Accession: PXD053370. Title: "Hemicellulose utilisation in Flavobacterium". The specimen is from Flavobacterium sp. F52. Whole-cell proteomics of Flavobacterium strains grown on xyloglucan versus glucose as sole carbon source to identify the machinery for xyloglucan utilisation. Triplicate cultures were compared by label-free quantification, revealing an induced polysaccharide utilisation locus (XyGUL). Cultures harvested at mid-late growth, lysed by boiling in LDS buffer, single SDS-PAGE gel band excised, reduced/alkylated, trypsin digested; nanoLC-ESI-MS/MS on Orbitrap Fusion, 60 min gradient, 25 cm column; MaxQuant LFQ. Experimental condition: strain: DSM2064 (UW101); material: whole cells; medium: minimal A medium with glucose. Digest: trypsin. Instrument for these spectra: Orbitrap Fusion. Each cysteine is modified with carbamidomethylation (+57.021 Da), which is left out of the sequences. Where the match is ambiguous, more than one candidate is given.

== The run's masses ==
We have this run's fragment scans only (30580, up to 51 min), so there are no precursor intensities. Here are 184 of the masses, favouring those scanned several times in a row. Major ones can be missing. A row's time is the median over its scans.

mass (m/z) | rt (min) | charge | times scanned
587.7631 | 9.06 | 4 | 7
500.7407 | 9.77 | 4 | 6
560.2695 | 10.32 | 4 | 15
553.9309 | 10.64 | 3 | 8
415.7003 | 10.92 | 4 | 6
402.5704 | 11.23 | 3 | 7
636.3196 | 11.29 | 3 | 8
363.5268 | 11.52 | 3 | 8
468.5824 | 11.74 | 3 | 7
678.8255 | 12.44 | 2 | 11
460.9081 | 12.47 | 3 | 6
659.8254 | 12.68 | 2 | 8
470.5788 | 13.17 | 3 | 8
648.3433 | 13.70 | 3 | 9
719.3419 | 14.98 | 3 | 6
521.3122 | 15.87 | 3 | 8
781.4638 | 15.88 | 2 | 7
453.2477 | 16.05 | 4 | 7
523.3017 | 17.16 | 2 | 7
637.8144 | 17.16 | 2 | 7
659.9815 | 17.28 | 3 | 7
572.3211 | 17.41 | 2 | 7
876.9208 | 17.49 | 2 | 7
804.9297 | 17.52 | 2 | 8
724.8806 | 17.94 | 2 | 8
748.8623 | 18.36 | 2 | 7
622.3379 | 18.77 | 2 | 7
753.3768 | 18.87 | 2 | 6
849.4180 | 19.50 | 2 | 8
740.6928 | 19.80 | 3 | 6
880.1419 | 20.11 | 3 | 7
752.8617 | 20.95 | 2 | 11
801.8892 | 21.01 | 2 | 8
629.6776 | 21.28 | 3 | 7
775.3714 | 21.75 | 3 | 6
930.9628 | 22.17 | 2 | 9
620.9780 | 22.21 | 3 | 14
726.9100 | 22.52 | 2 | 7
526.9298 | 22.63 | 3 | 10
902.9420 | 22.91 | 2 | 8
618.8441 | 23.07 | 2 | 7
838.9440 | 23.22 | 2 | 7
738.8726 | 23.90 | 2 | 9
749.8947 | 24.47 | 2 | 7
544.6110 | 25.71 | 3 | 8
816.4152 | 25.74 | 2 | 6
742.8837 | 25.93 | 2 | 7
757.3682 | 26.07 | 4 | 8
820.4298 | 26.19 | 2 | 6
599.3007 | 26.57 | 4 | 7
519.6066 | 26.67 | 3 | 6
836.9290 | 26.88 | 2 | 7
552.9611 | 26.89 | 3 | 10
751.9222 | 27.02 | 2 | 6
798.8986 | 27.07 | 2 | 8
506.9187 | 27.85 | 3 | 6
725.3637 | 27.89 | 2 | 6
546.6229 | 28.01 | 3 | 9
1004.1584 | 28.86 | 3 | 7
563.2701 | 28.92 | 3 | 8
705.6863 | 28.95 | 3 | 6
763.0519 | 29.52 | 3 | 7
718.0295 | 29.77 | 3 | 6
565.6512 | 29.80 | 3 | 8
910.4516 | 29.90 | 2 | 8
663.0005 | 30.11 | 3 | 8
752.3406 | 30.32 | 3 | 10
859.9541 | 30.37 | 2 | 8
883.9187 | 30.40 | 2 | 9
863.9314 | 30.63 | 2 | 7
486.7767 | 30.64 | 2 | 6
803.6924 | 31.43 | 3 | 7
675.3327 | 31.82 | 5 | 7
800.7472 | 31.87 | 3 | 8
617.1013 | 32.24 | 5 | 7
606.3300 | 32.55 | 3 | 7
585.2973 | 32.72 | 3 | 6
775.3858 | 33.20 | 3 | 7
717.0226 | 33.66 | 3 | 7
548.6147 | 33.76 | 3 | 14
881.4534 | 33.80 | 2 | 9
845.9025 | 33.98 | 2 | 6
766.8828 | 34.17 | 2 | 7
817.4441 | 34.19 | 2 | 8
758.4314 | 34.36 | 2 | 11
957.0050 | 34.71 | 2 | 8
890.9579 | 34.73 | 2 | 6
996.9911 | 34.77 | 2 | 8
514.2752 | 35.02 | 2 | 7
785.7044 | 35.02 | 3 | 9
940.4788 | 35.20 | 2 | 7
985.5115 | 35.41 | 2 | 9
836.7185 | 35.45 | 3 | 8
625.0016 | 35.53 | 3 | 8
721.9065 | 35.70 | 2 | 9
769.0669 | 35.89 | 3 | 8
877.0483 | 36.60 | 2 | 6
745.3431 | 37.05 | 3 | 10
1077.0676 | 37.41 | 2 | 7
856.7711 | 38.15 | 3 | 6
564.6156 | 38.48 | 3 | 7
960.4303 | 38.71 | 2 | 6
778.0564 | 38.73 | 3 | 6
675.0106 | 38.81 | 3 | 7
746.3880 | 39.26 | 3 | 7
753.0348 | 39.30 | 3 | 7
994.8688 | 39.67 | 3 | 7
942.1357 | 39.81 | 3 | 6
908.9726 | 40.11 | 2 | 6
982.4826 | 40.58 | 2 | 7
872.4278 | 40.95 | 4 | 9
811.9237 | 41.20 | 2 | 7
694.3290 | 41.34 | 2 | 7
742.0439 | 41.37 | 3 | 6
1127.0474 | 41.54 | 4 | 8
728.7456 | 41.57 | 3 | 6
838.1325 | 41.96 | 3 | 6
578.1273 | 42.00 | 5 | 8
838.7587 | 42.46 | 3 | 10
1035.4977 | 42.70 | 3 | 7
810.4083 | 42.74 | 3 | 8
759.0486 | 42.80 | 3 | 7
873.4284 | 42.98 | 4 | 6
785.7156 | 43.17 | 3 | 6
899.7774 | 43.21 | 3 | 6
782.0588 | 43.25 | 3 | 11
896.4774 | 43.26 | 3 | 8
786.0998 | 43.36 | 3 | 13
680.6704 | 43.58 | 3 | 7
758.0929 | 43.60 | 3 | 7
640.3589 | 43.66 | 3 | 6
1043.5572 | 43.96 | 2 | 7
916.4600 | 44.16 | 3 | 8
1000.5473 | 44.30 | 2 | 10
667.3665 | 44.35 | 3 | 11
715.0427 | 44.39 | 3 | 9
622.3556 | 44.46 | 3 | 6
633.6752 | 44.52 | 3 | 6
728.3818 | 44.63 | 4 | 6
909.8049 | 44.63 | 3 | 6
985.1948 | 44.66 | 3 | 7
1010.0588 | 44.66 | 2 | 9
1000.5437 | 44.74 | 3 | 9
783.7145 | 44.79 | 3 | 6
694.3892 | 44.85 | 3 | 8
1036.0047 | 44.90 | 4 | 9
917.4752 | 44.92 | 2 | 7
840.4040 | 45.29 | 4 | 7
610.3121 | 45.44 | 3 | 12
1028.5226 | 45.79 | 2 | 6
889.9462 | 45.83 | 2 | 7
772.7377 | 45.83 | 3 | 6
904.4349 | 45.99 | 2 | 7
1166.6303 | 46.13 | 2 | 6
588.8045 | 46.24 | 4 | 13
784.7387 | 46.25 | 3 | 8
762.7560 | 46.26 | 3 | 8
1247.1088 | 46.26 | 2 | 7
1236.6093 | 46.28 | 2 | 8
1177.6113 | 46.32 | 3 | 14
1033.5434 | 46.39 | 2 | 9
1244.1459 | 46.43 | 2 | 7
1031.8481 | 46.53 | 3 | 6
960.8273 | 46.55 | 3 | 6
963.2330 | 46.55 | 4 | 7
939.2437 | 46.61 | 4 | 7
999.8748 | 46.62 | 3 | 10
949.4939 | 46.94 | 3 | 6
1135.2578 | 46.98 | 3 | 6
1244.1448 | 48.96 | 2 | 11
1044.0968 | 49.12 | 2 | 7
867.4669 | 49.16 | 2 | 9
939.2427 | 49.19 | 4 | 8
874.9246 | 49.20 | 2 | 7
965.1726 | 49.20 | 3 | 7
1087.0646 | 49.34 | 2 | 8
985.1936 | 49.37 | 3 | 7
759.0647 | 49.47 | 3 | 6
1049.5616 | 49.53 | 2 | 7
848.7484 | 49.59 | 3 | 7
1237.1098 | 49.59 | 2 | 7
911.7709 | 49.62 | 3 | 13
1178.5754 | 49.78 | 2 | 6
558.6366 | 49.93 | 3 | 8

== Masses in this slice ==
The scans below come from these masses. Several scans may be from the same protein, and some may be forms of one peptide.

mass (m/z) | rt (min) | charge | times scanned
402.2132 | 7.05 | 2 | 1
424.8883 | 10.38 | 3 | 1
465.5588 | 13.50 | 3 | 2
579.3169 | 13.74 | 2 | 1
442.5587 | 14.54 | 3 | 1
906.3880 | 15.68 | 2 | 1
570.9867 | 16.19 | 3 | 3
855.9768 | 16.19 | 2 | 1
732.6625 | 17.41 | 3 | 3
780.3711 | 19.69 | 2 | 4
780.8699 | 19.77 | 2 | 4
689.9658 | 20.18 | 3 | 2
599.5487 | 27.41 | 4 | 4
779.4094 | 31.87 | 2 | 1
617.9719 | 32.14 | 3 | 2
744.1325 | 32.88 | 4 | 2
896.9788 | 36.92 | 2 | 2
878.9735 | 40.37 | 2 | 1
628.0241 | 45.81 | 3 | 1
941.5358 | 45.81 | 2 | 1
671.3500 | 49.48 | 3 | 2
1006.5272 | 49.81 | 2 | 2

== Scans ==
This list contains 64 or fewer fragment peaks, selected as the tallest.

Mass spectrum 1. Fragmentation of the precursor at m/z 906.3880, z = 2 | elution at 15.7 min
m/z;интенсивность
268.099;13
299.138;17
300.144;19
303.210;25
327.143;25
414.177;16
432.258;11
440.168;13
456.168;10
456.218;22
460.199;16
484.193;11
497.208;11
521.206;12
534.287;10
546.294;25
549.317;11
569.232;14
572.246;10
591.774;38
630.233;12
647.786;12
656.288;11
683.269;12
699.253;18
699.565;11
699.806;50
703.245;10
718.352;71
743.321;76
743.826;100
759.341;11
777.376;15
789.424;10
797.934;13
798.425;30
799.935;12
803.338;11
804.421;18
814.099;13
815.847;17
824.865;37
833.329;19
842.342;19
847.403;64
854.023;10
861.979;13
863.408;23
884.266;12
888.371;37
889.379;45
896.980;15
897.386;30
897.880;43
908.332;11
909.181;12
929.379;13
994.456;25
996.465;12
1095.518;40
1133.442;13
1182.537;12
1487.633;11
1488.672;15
Peak assignments: 303.210: y2 +RK | 432.258: y3 +E | 546.294: y4 +N | 718.352: y6 +GD | 847.403: y7 +E | 994.456: y8 +F | 1095.518: y9 +T | 1182.537: y10 +S | 591.774: y10 2+ | 656.288: y11 2+ +E | 699.806: y12 2+ +S | 743.321: y13 2+ +S | 824.865: y14 2+ +Y | 630.233: b5 | 833.329: b14 2+ | 647.786: y11-NH3 2+ | 815.847: y14-H2O 2+ | 699.253: b6-H2O | 1133.442: b10-H2O | 299.138: a2 | 897.386: precursor-H2O 2+ | 897.880: precursor-NH3 2+ | 743.826: y13 2+ M+1
Proposed peptides: {"YYSSESTFEGDNERK": "confident, 99%"}
Source protein: Prokaryotic molybdopterin-containing oxidoreductase family, iron-sulfur binding subunit (SAMN02927916_0284, A0ABY0L546, Flavobacterium anhuiense)

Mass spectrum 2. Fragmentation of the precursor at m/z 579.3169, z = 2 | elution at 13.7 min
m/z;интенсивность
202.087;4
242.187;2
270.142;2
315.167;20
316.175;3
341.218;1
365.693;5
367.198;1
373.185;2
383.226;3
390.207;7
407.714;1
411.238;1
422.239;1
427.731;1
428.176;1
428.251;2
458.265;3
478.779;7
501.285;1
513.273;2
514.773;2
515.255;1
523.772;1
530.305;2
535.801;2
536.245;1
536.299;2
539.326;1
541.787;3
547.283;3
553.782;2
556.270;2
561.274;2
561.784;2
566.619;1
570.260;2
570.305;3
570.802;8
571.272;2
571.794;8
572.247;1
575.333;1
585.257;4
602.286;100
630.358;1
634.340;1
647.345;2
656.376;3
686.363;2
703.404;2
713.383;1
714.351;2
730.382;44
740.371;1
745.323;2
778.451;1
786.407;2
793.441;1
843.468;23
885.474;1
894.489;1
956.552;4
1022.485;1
Peak assignments: 390.207: y3 +NTR | 602.286: y5 +PD | 730.382: y6 +K | 365.693: y6 2+ | 843.468: y7 +L | 422.239: y7 2+ | 956.552: y8 +L | 478.779: y8 2+ | 535.801: y9 2+ +N | 315.167: b3 +SNL | 428.251: b4 +L | 373.185: y3-NH3 | 585.257: y5-NH3 | 539.326: b5-NH3 | 570.305: precursor-H2O 2+ | 570.802: precursor-NH3 2+ | 242.187: internal-LK | 341.218: internal-NLL | 428.176: internal-PDNT
Proposed peptides: {"SNLLKPDNTR": "confident, 99%"}

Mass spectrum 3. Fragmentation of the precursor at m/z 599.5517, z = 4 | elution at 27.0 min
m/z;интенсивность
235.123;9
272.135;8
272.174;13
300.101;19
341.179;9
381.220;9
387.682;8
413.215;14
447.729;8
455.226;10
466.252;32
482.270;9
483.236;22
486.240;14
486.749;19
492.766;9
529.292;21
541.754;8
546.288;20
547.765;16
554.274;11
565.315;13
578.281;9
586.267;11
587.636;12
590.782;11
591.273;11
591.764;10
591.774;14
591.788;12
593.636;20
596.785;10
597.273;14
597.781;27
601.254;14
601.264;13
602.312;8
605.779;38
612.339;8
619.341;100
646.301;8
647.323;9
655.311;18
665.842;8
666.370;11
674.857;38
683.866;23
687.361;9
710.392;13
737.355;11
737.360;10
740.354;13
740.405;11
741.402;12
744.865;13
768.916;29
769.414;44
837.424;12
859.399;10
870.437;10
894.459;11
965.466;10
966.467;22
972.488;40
Peak assignments: 272.174: y2 +PR | 466.252: y4 +GH | 565.315: y5 +V | 666.370: y6 +T | 837.424: y8 +GN | 894.459: y9 +G | 447.729: y9 2+ | 605.779: y12 2+ +DSN | 655.311: y13 2+ +V | 647.323: y19 3+ | 737.360: y21 3+ +NR | 710.392: b7 | 972.488: b9 +FD | 486.749: b9 2+ | 596.785: y12-H2O 2+ | 597.273: y12-NH3 2+ | 646.301: y13-H2O 2+
Proposed peptides: {"LANRPSAFDLVDSNGGNTVGHPR with an M+1 precursor": "fairly confident, 90%"}

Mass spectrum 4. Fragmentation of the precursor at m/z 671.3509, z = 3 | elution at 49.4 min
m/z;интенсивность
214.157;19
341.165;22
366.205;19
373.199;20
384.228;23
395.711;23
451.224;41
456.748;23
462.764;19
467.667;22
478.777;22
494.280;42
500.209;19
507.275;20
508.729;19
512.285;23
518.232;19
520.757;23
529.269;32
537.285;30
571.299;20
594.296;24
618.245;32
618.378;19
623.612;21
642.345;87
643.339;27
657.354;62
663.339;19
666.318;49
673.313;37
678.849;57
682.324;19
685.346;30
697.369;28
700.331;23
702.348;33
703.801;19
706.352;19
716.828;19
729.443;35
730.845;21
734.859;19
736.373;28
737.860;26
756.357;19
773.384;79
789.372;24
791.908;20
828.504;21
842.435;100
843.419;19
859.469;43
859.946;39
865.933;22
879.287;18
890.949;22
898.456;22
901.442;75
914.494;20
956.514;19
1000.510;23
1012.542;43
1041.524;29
Peak assignments: 657.354: y5 | 842.435: y7 +NA | 1012.542: y9 +GL | 642.345: b6 | 773.384: b7 +M | 901.442: b8 +Q | 451.224: b8 2+ | 1000.510: b9 +V | 529.269: b10 2+ +G | 756.357: b7-NH3 | 520.757: b10-NH3 2+
Proposed peptides: {"AALKEEMQVGLNAYALYK": "tentative, 45%", "AALKEEMQVGINAYALYK": "tentative, 45%"}
Source protein: Prokaryotic molybdopterin-containing oxidoreductase family, iron-sulfur binding subunit (SAMN02927916_0284, A0ABY0L546, Flavobacterium anhuiense)

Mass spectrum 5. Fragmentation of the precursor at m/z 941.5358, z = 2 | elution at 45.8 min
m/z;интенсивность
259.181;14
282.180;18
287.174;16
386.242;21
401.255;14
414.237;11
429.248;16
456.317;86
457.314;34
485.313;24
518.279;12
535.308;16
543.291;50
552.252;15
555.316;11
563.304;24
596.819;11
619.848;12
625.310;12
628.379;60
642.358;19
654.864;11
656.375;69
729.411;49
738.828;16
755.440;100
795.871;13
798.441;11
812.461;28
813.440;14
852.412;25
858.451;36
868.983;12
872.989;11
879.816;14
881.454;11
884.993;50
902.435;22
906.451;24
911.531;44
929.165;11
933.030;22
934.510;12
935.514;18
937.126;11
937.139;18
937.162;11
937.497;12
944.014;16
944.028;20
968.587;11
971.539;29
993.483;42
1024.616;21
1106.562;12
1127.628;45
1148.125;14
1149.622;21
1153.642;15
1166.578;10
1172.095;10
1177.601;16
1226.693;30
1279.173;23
Peak assignments: 456.317: y4 | 729.411: y7 +GTD | 858.451: y8 +E | 971.539: y9 +L | 1127.628: y11 +GV | 1226.693: y12 +V | 884.993: y17 2+ | 282.180: b3 +LPA | 429.248: b4 +F | 543.291: b5 +N | 656.375: b6 +I | 755.440: b7 +V | 812.461: b8 +G | 911.531: b9 +V | 1024.616: b10 +L | 555.316: y11-H2O 2+ | 401.255: a4 | 628.379: a6 | 933.030: precursor-NH3 2+ | 642.358: internal-PAFNIV
Proposed peptides: {"LPAFNIVGVLEGTDPVLK": "confident, 99%"}

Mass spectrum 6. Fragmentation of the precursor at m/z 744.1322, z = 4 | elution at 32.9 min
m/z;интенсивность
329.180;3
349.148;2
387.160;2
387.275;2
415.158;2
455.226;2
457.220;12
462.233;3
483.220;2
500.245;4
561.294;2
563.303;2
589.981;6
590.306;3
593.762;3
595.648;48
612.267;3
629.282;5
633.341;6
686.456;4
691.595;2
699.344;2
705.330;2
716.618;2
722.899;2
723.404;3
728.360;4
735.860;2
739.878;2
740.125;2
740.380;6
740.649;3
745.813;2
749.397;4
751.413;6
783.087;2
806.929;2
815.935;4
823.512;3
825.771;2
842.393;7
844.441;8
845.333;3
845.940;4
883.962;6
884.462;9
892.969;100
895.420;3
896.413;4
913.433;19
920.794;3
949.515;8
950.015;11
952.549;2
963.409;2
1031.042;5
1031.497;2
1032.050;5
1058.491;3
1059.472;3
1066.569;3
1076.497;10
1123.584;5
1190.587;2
Peak assignments: 387.275: y3 +LVR | 686.456: y6 +SIV | 823.512: y7 +H | 952.549: y8 +E | 722.899: y12 2+ | 751.413: y13 2+ +G | 815.935: y14 2+ +E | 844.441: y15 2+ +G | 563.303: y15 3+ | 892.969: y16 2+ +P | 595.648: y16 3+ | 949.515: y17 2+ +I | 633.341: y17 3+ | 1031.042: y18 2+ +Y | 1066.569: y19 2+ +A | 1123.584: y20 2+ +N | 749.397: y20 3+ | 329.180: b3 +LTN | 500.245: b5 +GN | 629.282: b6 +E | 728.360: b7 +V | 842.393: b8 +N | 913.433: b9 +A | 1076.497: b10 +Y | 806.929: y14-H2O 2+ | 883.962: y16-H2O 2+ | 884.462: y16-NH3 2+ | 483.220: b5-NH3 | 612.267: b6-NH3 | 895.420: b9-H2O | 896.413: b9-NH3 | 1058.491: b10-H2O | 1059.472: b10-NH3 | 739.878: precursor-NH3 4+ | 349.148: internal-NAY | 387.160: internal-TNGN | 415.158: internal-NGNE | 462.233: internal-NAYI | 723.404: y12 2+ M+1 | 740.125: precursor-NH3 4+ M+1 | 740.380: precursor-NH3 4+ M+2 | 950.015: y17 2+ M+1
Proposed peptides: {"LTNGNEVNAYIPGEGHNLQEHSIVLVR": "confident, 99%"}
Source protein: Small ribosomal subunit protein uS12 (rpsL, A0A1G5J6K5, Flavobacterium anhuiense)

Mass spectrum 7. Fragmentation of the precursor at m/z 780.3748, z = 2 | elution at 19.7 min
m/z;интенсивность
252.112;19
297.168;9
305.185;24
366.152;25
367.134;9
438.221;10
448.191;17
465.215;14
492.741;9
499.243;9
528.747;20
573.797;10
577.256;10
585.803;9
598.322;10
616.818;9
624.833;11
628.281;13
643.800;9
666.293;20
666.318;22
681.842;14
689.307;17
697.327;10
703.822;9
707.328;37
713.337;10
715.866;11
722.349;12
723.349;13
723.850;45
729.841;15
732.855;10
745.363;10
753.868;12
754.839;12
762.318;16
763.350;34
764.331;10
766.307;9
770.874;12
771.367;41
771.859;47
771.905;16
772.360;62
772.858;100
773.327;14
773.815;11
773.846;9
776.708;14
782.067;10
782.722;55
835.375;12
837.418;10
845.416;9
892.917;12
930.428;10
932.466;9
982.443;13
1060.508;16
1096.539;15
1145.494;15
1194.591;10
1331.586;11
Peak assignments: 305.185: y3 +ASK | 835.375: y8 | 982.443: y9 +F | 1194.591: y11 +VI | 723.349: y13 2+ +HN | 252.112: b2 +NH | 366.152: b3 +N | 465.215: b4 +V | 628.281: b11 2+ | 707.328: b13 2+ +AS | 689.307: y7-NH3 | 448.191: b4-NH3 | 771.367: precursor-H2O 2+ | 771.859: precursor-NH3 2+ | 772.360: precursor-NH3 2+ M+1 | 772.858: precursor-NH3 2+ M+2
Proposed peptides: {"NHNVIFENSAEASK": "confident, 99%"}

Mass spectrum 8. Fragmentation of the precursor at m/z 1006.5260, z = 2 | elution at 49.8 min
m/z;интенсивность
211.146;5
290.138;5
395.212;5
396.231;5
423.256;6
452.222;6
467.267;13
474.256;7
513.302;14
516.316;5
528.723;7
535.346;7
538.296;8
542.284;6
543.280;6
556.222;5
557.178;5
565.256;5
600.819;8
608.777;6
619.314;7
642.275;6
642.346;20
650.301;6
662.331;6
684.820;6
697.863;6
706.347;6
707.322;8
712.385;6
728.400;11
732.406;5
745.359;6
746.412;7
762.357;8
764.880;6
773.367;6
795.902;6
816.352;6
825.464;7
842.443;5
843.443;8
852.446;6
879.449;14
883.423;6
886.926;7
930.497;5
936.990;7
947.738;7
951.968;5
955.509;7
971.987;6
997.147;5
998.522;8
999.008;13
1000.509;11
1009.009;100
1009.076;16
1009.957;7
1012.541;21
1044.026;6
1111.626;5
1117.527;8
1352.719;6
Peak assignments: 423.256: y3 +LYK | 728.400: y6 +AYA | 842.443: y7 +N | 955.509: y8 +L | 1012.541: y9 +G | 1111.626: y10 +V | 513.302: b5 | 642.346: b6 +E | 1000.509: b9 +MQV | 883.423: b8-H2O | 843.443: b16-NH3 2+
Proposed peptides: {"AALKEEMQVGLNAYALYK": "tentative, 45%", "AALKEEMQVGINAYALYK": "tentative, 45%"}
Source protein: Prokaryotic molybdopterin-containing oxidoreductase family, iron-sulfur binding subunit (SAMN02927916_0284, A0ABY0L546, Flavobacterium anhuiense)

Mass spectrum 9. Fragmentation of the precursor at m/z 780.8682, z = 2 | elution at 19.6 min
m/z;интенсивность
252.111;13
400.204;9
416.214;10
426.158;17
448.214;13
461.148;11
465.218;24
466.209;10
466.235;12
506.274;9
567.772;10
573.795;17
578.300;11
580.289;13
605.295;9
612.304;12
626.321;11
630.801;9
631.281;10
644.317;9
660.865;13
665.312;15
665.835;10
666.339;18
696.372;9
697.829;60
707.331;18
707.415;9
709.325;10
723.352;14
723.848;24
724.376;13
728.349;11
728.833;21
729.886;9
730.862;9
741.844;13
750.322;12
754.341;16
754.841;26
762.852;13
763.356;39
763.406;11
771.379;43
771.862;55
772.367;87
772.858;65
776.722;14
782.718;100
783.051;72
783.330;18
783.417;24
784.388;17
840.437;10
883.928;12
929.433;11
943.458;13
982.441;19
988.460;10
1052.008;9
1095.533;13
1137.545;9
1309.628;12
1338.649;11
Peak assignments: 982.441: y9 | 1095.533: y10 +I | 1309.628: y12 +N[+0.9840]V | 723.848: y13 2+ +H | 252.111: b2 +NH | 466.209: b4 +N[+0.9840]V | 416.214: y4-H2O | 709.325: b6-NH3 | 771.862: precursor-H2O 2+ | 772.367: precursor-NH3 2+
Proposed peptides: {"NHN[+0.9840]VIFENSAEASK": "doubtful, 25%"}

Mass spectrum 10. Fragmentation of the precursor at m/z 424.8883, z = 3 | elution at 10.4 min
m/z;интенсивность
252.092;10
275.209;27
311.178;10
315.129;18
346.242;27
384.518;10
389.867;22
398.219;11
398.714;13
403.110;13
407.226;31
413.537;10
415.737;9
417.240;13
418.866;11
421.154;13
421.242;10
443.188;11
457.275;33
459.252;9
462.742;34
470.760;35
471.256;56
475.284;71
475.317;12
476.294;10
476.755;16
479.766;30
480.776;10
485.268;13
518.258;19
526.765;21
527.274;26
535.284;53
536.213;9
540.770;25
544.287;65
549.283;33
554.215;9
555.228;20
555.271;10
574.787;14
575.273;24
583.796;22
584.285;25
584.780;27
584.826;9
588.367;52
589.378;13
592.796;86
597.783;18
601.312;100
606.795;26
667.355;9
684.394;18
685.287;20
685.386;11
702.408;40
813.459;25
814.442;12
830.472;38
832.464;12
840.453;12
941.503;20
Peak assignments: 275.209: y2 +KK | 346.242: y3 +A | 475.284: y4 +E | 588.367: y5 +L | 702.408: y6 +N | 830.472: y7 +Q | 415.737: y7 2+ | 479.766: y8 2+ +Q | 544.287: y9 2+ +E | 601.312: y10 2+ +N | 315.129: b3 +ANE | 443.188: b4 +Q | 685.287: b6 +QN | 457.275: y4-H2O | 684.394: y6-H2O | 685.386: y6-NH3 | 407.226: y7-NH3 2+ | 941.503: y8-NH3 | 470.760: y8-H2O 2+ | 471.256: y8-NH3 2+ | 535.284: y9-H2O 2+ | 592.796: y10-NH3 2+ | 554.215: b5-NH3
Proposed peptides: {"ANEQQNLEAKK": "confident, 99%"}

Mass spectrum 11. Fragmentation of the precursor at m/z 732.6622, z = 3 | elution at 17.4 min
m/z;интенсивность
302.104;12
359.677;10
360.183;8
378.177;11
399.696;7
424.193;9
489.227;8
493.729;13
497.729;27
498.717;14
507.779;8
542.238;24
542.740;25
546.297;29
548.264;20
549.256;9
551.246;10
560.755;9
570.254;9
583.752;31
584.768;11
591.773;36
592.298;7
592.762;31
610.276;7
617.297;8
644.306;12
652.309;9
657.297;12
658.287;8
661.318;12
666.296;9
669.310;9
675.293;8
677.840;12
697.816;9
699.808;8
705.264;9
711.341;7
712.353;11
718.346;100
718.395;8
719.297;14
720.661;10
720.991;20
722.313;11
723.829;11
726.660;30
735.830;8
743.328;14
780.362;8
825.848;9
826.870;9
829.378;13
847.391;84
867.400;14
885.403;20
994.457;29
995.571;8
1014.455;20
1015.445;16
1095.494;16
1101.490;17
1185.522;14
Relative to scan 1, this peptide measures about 384.20 Da heavier. The peaks in common include scan 1's y4, y6, y7, y8, y9, y10 2+, y12 2+ and y13 2+. Moved by the same mass: that scan's b5 to 1014.455 (b8 here).
Peak assignments: 546.297: y4 | 661.318: y5 +D | 718.346: y6 +G | 359.677: y6 2+ | 847.391: y7 +E | 424.193: y7 2+ | 994.457: y8 +F | 497.729: y8 2+ | 1095.494: y9 +T | 548.264: y9 2+ | 591.773: y10 2+ +S | 699.808: y12 2+ +SE | 743.328: y13 2+ +S | 711.341: b5 | 399.696: b6 2+ +S | 885.403: b7 +S | 1014.455: b8 +E | 1101.490: b9 +S | 551.246: b9 2+ | 675.293: b11 2+ +TF | 825.848: b14 2+ +EGD | 644.306: y5-NH3 | 829.378: y7-H2O | 489.227: y8-NH3 2+ | 780.362: b6-H2O | 867.400: b7-H2O | 498.717: b8-H2O 2+ | 542.238: b9-H2O 2+ | 542.740: b9-NH3 2+ | 1185.522: b10-NH3 | 592.762: b10-H2O 2+ | 666.296: b11-H2O 2+ | 726.660: precursor-H2O 3+
Proposed peptides: {"IDRYYSSESTFEGDNERK": "confident, 99%"}
Source protein: Prokaryotic molybdopterin-containing oxidoreductase family, iron-sulfur binding subunit (SAMN02927916_0284, A0ABY0L546, Flavobacterium anhuiense)

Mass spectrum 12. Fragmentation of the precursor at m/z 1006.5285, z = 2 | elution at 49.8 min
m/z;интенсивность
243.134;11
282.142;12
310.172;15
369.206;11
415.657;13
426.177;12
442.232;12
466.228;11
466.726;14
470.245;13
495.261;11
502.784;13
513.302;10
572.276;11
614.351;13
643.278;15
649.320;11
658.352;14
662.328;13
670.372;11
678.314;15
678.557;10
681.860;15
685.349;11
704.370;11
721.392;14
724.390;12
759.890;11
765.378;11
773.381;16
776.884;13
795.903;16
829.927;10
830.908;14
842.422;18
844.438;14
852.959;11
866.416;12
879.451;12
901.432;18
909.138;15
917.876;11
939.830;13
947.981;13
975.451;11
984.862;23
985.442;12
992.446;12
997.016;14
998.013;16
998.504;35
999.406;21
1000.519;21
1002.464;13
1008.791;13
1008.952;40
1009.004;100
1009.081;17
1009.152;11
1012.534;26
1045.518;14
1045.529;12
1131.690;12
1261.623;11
Peak assignments: 310.172: y2 +YK | 842.422: y7 | 1012.534: y9 +GL | 513.302: b5 | 773.381: b7 +EM | 901.432: b8 +Q | 1000.519: b9 +V | 759.890: b14 2+ | 998.013: precursor-NH3 2+
Proposed peptides: {"AALKEEMQVGLNAYALYK": "tentative, 45%", "AALKEEMQVGINAYALYK": "tentative, 45%"}
Source protein: Prokaryotic molybdopterin-containing oxidoreductase family, iron-sulfur binding subunit (SAMN02927916_0284, A0ABY0L546, Flavobacterium anhuiense)

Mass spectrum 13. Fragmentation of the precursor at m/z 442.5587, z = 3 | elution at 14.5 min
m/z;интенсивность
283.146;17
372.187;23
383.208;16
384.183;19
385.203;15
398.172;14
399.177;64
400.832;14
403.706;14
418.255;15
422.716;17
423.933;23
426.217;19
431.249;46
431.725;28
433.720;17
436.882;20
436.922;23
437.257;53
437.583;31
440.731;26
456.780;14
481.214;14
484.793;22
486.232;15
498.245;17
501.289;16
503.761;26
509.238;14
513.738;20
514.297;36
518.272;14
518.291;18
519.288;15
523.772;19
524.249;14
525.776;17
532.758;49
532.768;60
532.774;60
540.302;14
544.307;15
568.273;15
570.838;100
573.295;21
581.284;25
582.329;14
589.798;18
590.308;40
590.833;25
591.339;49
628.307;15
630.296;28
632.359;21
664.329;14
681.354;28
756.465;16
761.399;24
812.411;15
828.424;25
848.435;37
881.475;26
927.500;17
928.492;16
Peak assignments: 518.291: y4 | 681.354: y5 +Y | 828.424: y6 +F | 532.774: y8 2+ +HV | 589.798: y9 2+ +N | 399.177: b3 +FNH | 498.245: b4 +V | 372.187: y3-H2O | 664.329: y5-NH3 | 523.772: y8-H2O 2+ | 481.214: b4-NH3 | 524.249: b8-H2O 2+ | 436.882: precursor-NH3 3+ | 568.273: internal-FYKE
Proposed peptides: {"FNHVFYKENK": "confident, 99%"}
Source protein: Peptidase S9 prolyl oligopeptidase (NU08_1634, A0A444W0T5, Flavobacterium anhuiense)

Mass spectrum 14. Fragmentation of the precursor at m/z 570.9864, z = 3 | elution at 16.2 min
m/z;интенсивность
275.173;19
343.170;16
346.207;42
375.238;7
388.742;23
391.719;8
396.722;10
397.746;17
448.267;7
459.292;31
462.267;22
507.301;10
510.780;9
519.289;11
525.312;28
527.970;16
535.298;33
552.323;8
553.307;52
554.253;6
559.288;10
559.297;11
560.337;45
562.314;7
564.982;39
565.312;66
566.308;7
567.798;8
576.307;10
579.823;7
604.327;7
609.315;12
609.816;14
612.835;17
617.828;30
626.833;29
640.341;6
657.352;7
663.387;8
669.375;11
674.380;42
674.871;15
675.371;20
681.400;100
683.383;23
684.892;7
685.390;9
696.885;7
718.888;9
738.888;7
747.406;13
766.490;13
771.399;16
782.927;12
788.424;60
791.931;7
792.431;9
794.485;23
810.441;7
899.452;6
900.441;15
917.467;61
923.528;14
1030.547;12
Peak assignments: 275.173: y3 +GAK | 346.207: y4 +A | 459.292: y5 +I | 560.337: y6 +T | 674.380: y7 +N | 788.424: y8 +N | 917.467: y9 +E | 1030.547: y10 +I | 579.823: y11 2+ +K | 684.892: y13 2+ +PI | 527.970: y15 3+ +GR | 343.170: b3 +EGR | 553.307: b5 +PI | 681.400: b6 +K | 794.485: b7 +I | 397.746: b7 2+ | 923.528: b8 +E | 462.267: b8 2+ | 519.289: b9 2+ +N | 576.307: b10 2+ +N | 626.833: b11 2+ +T | 683.383: b12 2+ +I | 718.888: b13 2+ +A | 747.406: b14 2+ +G | 782.927: b15 2+ +A | 657.352: y7-NH3 | 771.399: y8-NH3 | 899.452: y9-H2O | 900.441: y9-NH3 | 535.298: b5-H2O | 663.387: b6-H2O | 388.742: b7-H2O 2+ | 510.780: b9-NH3 2+ | 567.798: b10-NH3 2+ | 617.828: b11-H2O 2+ | 738.888: b14-NH3 2+ | 525.312: a5 | 766.490: a7 | 564.982: precursor-H2O 3+ | 565.312: precursor-NH3 3+ | 685.390: y13 2+ M+1
Proposed peptides: {"EGRPIKIENNTIAGAK": "confident, 99%"}
Source protein: Prokaryotic molybdopterin-containing oxidoreductase family, iron-sulfur binding subunit (SAMN02927916_0284, A0ABY0L546, Flavobacterium anhuiense)

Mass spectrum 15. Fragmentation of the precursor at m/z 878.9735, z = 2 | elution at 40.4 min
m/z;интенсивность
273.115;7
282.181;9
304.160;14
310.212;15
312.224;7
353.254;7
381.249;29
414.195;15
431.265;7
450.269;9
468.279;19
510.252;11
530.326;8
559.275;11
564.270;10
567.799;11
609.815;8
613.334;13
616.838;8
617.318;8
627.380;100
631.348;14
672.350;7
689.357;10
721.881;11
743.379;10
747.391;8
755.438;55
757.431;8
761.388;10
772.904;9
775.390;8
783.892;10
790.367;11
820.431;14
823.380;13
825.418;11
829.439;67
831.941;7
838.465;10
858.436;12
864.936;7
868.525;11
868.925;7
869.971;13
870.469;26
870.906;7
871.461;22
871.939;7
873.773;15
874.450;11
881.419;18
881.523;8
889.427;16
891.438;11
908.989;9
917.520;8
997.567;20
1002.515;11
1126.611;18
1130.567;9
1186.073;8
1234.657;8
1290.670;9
Peak assignments: 304.160: y2 +ER | 530.326: y4 +LI | 627.380: y5 +P | 755.438: y6 +Q | 868.525: y7 +L | 997.567: y8 +E | 1126.611: y9 +E | 829.439: y14 2+ | 310.212: b3 +VPI | 381.249: b4 +A | 468.279: b5 +S | 631.348: b6 +Y | 889.427: b8 +EE | 1002.515: b9 +L | 1130.567: b10 +Q | 820.431: y14-H2O 2+ | 450.269: b5-H2O | 613.334: b6-H2O | 353.254: a4 | 869.971: precursor-H2O 2+ | 870.469: precursor-NH3 2+ | 282.181: internal-PIA
Proposed peptides: {"VPIASYEELQPLIER": "confident, 99%"}

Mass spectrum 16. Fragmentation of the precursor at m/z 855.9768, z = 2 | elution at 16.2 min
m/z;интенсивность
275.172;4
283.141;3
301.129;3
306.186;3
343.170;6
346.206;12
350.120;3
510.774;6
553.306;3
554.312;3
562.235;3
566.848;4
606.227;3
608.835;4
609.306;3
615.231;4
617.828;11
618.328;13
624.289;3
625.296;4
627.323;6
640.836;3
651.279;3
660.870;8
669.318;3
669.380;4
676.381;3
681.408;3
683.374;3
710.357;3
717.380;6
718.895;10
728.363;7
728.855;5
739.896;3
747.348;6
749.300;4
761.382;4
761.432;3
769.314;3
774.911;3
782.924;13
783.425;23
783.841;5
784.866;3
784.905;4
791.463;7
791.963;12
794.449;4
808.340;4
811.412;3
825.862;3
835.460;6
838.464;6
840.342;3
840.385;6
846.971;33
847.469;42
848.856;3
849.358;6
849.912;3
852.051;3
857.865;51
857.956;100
Same neutral mass as scan 14, in a different charge state and at about the same time. The peaks in common include that scan's b3, b5, b6, b12 2+, b13 2+, b15 2+, y3 and y4.
Peak assignments: 275.172: y3 +GAK | 346.206: y4 +A | 791.463: y15 2+ | 343.170: b3 +EGR | 553.306: b5 +PI | 681.408: b6 +K | 683.374: b12 2+ | 718.895: b13 2+ +A | 782.924: b15 2+ +GA | 676.381: y13-NH3 2+ | 510.774: b9-NH3 2+ | 617.828: b11-H2O 2+ | 618.328: b11-NH3 2+ | 846.971: precursor-H2O 2+ | 847.469: precursor-NH3 2+ | 783.425: b15 2+ M+1 | 791.963: y15 2+ M+1
Proposed peptides: {"EGRPIKIENNTIAGAK": "fairly confident, 90%"}
Source protein: Prokaryotic molybdopterin-containing oxidoreductase family, iron-sulfur binding subunit (SAMN02927916_0284, A0ABY0L546, Flavobacterium anhuiense)

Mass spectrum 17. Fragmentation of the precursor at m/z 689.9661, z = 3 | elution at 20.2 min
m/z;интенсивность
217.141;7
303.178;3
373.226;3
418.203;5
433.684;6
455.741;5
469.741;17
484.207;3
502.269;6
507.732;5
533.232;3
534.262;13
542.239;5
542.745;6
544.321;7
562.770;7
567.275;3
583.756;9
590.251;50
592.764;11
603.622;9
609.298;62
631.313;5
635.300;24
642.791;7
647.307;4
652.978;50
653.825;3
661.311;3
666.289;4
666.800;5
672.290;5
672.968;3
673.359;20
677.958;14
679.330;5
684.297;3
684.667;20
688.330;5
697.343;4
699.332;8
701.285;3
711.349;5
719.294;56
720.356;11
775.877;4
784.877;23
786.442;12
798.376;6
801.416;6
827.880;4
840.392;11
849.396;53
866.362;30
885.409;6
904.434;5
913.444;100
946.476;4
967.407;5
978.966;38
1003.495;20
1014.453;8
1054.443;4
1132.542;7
Compared with scan 11, this peptide measures about 128.09 Da lighter. Recurring here: scan 11's b5, b7 and b8. Moved by the same mass: that scan's y4 to 418.203 (y3 here), y5 to 533.232 (y4 here), y6 to 590.251 (y5 here), y7 to 719.294 (y6 here), y8 to 866.362 (y7 here).
Peak assignments: 418.203: y3 +NER | 533.232: y4 +D | 590.251: y5 +G | 719.294: y6 +E | 866.362: y7 +F | 433.684: y7 2+ | 967.407: y8 +T | 484.207: y8 2+ | 1054.443: y9 +S | 711.349: b5 | 798.376: b6 +S | 885.409: b7 +S | 1014.453: b8 +E | 507.732: b8 2+ | 701.285: y6-H2O | 542.239: b9-H2O 2+ | 592.764: b10-H2O 2+ | 684.297: precursor-NH3 3+ | 542.745: b9-H2O 2+ M+1
Proposed peptides: {"IDRYYSSESTFEGDNER": "confident, 99%"}
Source protein: Prokaryotic molybdopterin-containing oxidoreductase family, iron-sulfur binding subunit (SAMN02927916_0284, A0ABY0L546, Flavobacterium anhuiense)
Looks chimeric with: IMKEEGIHEGCIEQIQR, 3+, precursor 690.67. Ions: 303.178: y2 | 373.226: b3 | 502.269: b4 | 544.321: y4 | 631.313: b5 | 673.359: y5 | 688.330: b6 | 786.442: y6 | 801.416: b7 | 946.476: y7 | 1003.495: y8 | 1132.542: y9

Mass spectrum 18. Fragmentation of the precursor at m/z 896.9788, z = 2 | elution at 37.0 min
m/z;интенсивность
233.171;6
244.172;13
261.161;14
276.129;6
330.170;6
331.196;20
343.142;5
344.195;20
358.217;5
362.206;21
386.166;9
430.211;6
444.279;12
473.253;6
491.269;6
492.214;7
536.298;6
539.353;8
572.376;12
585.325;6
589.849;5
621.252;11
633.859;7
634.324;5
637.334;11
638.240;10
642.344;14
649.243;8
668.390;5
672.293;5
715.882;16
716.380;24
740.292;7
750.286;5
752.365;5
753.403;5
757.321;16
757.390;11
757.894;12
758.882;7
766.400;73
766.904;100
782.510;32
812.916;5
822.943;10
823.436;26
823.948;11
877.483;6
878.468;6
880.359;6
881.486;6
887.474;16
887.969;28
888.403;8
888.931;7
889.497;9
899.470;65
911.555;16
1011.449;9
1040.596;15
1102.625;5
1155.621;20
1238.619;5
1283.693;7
Peak assignments: 331.196: y3 +SPK | 444.279: y4 +L | 572.376: y5 +K | 782.510: y7 +PI | 911.555: y8 +E | 1040.596: y9 +E | 1155.621: y10 +D | 1283.693: y11 +Q | 642.344: y11 2+ | 715.882: y12 2+ +F | 766.400: y13 2+ +T | 822.943: y14 2+ +L | 261.161: b2 +FL | 362.206: b3 +T | 637.334: b5 +FQ | 752.365: b6 +D | 823.436: b14 2+ | 757.390: y13-H2O 2+ | 757.894: y13-NH3 2+ | 344.195: b3-H2O | 491.269: b4-H2O | 887.474: precursor-H2O 2+ | 887.969: precursor-NH3 2+ | 539.353: internal-PIKLS | 716.380: y12 2+ M+1 | 766.904: y13 2+ M+1
Proposed peptides: {"FLTFQDEEPIKLSPK with an M+1 precursor": "fairly confident, 90%"}
Source protein: DNA-binding response regulator, OmpR family, contains REC and winged-helix (WHTH) domain (ompR, A0AAC9GKC4, Flavobacterium anhuiense)

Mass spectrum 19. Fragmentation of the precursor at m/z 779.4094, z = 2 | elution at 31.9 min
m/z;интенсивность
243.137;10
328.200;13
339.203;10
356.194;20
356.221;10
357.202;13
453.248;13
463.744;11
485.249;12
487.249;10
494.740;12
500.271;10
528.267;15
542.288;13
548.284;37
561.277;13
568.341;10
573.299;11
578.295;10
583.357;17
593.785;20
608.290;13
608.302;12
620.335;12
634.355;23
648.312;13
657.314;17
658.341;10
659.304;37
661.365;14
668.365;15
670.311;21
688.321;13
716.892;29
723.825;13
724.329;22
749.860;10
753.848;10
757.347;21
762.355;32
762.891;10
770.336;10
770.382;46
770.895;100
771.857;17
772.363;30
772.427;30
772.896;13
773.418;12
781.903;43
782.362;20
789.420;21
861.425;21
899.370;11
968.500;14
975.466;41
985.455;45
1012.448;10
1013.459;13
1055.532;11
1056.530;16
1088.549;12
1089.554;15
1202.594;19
Peak assignments: 485.249: y3 +FYR | 648.312: y4 +Y | 762.355: y5 +N | 861.425: y6 +V | 975.466: y7 +N | 1088.549: y8 +L | 1202.594: y9 +N | 658.341: y10 2+ +L | 583.357: b5 | 339.203: b3-NH3 | 453.248: b4-NH3 | 770.895: precursor-NH3 2+ | 1089.554: y8 M+1
Proposed peptides: {"KNLNLNVNYFYR": "confident, 99%"}

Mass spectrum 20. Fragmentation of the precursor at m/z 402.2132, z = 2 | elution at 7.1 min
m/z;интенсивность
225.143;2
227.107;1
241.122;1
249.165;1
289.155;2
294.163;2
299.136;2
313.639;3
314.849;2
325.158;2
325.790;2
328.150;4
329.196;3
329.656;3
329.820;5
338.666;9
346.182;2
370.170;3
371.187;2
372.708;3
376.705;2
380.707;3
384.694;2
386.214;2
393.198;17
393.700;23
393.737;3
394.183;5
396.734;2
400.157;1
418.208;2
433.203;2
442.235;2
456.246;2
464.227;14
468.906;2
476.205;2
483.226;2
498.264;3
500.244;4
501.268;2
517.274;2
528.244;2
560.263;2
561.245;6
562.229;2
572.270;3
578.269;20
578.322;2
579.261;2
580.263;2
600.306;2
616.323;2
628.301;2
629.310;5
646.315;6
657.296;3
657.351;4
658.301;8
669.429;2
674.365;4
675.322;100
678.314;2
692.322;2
Peak assignments: 464.227: y4 | 578.269: y5 +N | 675.322: y6 +P | 498.264: b5 | 629.310: b6 +M | 560.263: y5-H2O | 561.245: y5-NH3 | 658.301: y6-NH3 | 241.122: b5-NH3 2+ | 393.700: precursor-NH3 2+ | 299.136: internal-PNS | 370.170: internal-PNSA
Proposed peptides: {"KPNSAMR": "confident, 98%"}
Source protein: Small ribosomal subunit protein uS12 (rpsL, A0A1G5J6K5, Flavobacterium anhuiense)

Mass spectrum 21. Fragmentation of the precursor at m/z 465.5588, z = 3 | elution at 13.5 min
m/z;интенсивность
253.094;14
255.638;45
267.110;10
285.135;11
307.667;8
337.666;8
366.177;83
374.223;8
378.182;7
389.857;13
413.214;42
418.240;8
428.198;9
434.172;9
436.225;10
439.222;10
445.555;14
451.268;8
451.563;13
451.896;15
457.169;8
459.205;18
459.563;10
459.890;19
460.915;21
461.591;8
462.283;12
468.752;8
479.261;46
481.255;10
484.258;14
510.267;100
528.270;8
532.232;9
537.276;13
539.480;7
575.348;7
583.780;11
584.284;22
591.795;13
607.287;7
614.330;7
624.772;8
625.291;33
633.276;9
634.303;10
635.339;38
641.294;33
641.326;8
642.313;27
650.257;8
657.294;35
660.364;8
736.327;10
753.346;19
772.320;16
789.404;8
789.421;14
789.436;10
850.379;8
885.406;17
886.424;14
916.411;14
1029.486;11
Peak assignments: 413.214: y3 +HEK | 510.267: y4 +P | 255.638: y4 2+ | 625.291: y5 +D | 753.346: y6 +Q | 916.411: y7 +Y | 1029.486: y8 +L | 583.780: y9 2+ +H | 641.294: y10 2+ +D | 366.177: b3 +IDH | 479.261: b4 +L | 642.313: b5 +Y | 885.406: b7 +QD | 607.287: y5-H2O | 736.327: y6-NH3 | 451.268: a4 | 614.330: a5 | 459.563: precursor-H2O 3+ | 459.890: precursor-NH3 3+ | 253.094: internal-DH | 267.110: internal-HE
Proposed peptides: {"IDHLYQDPHEK": "confident, 99%"}

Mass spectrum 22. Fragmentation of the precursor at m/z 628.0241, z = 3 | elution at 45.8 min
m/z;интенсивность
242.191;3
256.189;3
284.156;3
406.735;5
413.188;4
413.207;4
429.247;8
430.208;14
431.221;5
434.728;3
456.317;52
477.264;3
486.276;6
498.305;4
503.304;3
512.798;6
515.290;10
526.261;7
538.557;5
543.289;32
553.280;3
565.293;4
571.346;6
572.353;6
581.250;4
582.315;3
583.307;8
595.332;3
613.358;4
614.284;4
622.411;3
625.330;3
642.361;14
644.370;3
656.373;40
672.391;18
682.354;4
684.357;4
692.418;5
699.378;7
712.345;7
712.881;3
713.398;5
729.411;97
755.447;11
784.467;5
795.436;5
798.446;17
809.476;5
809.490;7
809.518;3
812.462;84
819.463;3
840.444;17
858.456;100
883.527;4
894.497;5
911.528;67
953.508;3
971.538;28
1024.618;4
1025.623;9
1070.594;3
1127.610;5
The same neutral mass as scan 5, in a different charge state and at about the same time. Recurring here: scan 5's b8, b9, b10, y4, y7, y8, y9 and y11.
Peak assignments: 456.317: y4 | 571.346: y5 +D | 672.391: y6 +T | 729.411: y7 +G | 858.456: y8 +E | 971.538: y9 +L | 486.276: y9 2+ | 1070.594: y10 +V | 1127.610: y11 +G | 429.247: b4 | 543.289: b5 +N | 656.373: b6 +I | 755.447: b7 +V | 812.462: b8 +G | 911.528: b9 +V | 1024.618: b10 +L | 840.444: y8-H2O | 477.264: y9-H2O 2+ | 526.261: b5-NH3 | 795.436: b8-NH3 | 894.497: b9-NH3 | 784.467: a8 | 430.208: internal-PAFN | 642.361: internal-PAFNIV
Proposed peptides: {"LPAFNIVGVLEGTDPVLK": "confident, 99%"}

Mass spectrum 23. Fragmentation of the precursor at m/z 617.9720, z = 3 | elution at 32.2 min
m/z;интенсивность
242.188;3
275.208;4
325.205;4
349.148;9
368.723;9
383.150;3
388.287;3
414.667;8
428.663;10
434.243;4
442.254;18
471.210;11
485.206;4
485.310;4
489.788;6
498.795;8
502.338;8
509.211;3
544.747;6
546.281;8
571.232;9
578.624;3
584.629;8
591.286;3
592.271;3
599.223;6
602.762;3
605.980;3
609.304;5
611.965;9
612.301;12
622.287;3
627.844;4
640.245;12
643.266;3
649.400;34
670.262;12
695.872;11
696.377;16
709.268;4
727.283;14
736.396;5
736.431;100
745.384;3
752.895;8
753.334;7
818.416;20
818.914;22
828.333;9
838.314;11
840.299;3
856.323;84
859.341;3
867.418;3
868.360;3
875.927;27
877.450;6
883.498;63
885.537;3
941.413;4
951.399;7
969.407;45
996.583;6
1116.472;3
Peak assignments: 275.208: y2 +KK | 388.287: y3 +L | 502.338: y4 +N | 649.400: y5 +F | 325.205: y5 2+ | 736.431: y6 +S | 368.723: y6 2+ | 883.498: y7 +F | 442.254: y7 2+ | 996.583: y8 +I | 498.795: y8 2+ | 695.872: y12 2+ | 752.895: y13 2+ +N | 818.416: y14 2+ +M | 875.927: y15 2+ +D | 599.223: b5 | 670.262: b6 +A | 727.283: b7 +G | 856.323: b8 +E | 428.663: b8 2+ | 969.407: b9 +I | 485.206: b9 2+ | 1116.472: b10 +F | 485.310: y4-NH3 | 489.788: y8-H2O 2+ | 867.418: y15-NH3 2+ | 709.268: b7-H2O | 838.314: b8-H2O | 951.399: b9-H2O | 828.333: a8 | 941.413: a9 | 611.965: precursor-H2O 3+ | 612.301: precursor-NH3 3+ | 242.188: internal-LK | 349.148: internal-SFN | 383.150: internal-MNH | 696.377: y12 2+ M+1 | 818.914: y14 2+ M+1
Proposed peptides: {"TDMNHAGEIFSFNLKK": "confident, 99%"}
Source protein: Peptidase S9 prolyl oligopeptidase (NU08_1634, A0A444W0T5, Flavobacterium anhuiense)

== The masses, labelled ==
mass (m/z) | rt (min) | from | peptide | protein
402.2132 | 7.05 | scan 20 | KPNSAMR | rpsL
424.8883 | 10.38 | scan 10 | ANEQQNLEAKK | -
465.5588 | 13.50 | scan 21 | IDHLYQDPHEK | -
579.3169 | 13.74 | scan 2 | SNLLKPDNTR | -
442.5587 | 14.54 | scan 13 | FNHVFYKENK | Peptidase S9 prolyl oligopeptidase (A0A444W0T5)
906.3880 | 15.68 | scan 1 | YYSSESTFEGDNERK | Prokaryotic molybdopterin-containing oxidoreductase family, iron-sulfur binding subunit (A0ABY0L546)
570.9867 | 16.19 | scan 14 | EGRPIKIENNTIAGAK | Prokaryotic molybdopterin-containing oxidoreductase family, iron-sulfur binding subunit (A0ABY0L546)
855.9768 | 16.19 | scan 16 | EGRPIKIENNTIAGAK | Prokaryotic molybdopterin-containing oxidoreductase family, iron-sulfur binding subunit (A0ABY0L546)
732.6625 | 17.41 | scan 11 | IDRYYSSESTFEGDNERK | Prokaryotic molybdopterin-containing oxidoreductase family, iron-sulfur binding subunit (A0ABY0L546)
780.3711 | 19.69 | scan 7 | NHNVIFENSAEASK | -
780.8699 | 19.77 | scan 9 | NHN[+0.9840]VIFENSAEASK (only a guess) | -
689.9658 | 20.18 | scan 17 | IDRYYSSESTFEGDNER | Prokaryotic molybdopterin-containing oxidoreductase family, iron-sulfur binding subunit (A0ABY0L546)
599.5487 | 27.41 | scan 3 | LANRPSAFDLVDSNGGNTVGHPR with an M+1 precursor | -
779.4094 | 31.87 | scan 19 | KNLNLNVNYFYR | -
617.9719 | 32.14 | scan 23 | TDMNHAGEIFSFNLKK | Peptidase S9 prolyl oligopeptidase (A0A444W0T5)
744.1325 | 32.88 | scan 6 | LTNGNEVNAYIPGEGHNLQEHSIVLVR | rpsL
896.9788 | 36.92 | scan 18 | FLTFQDEEPIKLSPK with an M+1 precursor | ompR
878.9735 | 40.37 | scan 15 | VPIASYEELQPLIER | -
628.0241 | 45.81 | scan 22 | LPAFNIVGVLEGTDPVLK | -
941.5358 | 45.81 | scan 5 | LPAFNIVGVLEGTDPVLK | -
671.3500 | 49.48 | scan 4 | AALKEEMQVGLNAYALYK (I or L uncertain) | Prokaryotic molybdopterin-containing oxidoreductase family, iron-sulfur binding subunit (A0ABY0L546)
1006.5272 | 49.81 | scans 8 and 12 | AALKEEMQVGLNAYALYK (I or L uncertain) | Prokaryotic molybdopterin-containing oxidoreductase family, iron-sulfur binding subunit (A0ABY0L546)

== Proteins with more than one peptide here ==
- Scans 1, 4, 8, 11, 12, 14, 16 and 17: 5 peptides of Prokaryotic molybdopterin-containing oxidoreductase family, iron-sulfur binding subunit (SAMN02927916_0284, A0ABY0L546, Flavobacterium anhuiense). These scans cover residues 114-129, 653-670 and 797-814 of its 1016 residues.
- Scans 6 and 20: 2 peptides of Small ribosomal subunit protein uS12 (rpsL, A0A1G5J6K5, Flavobacterium anhuiense). These scans cover residues 44-50 and 57-83 of its 127 residues.
- Scans 13 and 23: 2 peptides of Peptidase S9 prolyl oligopeptidase (NU08_1634, A0A444W0T5, Flavobacterium anhuiense). These scans cover residues 129-138 and 327-342 of its 623 residues.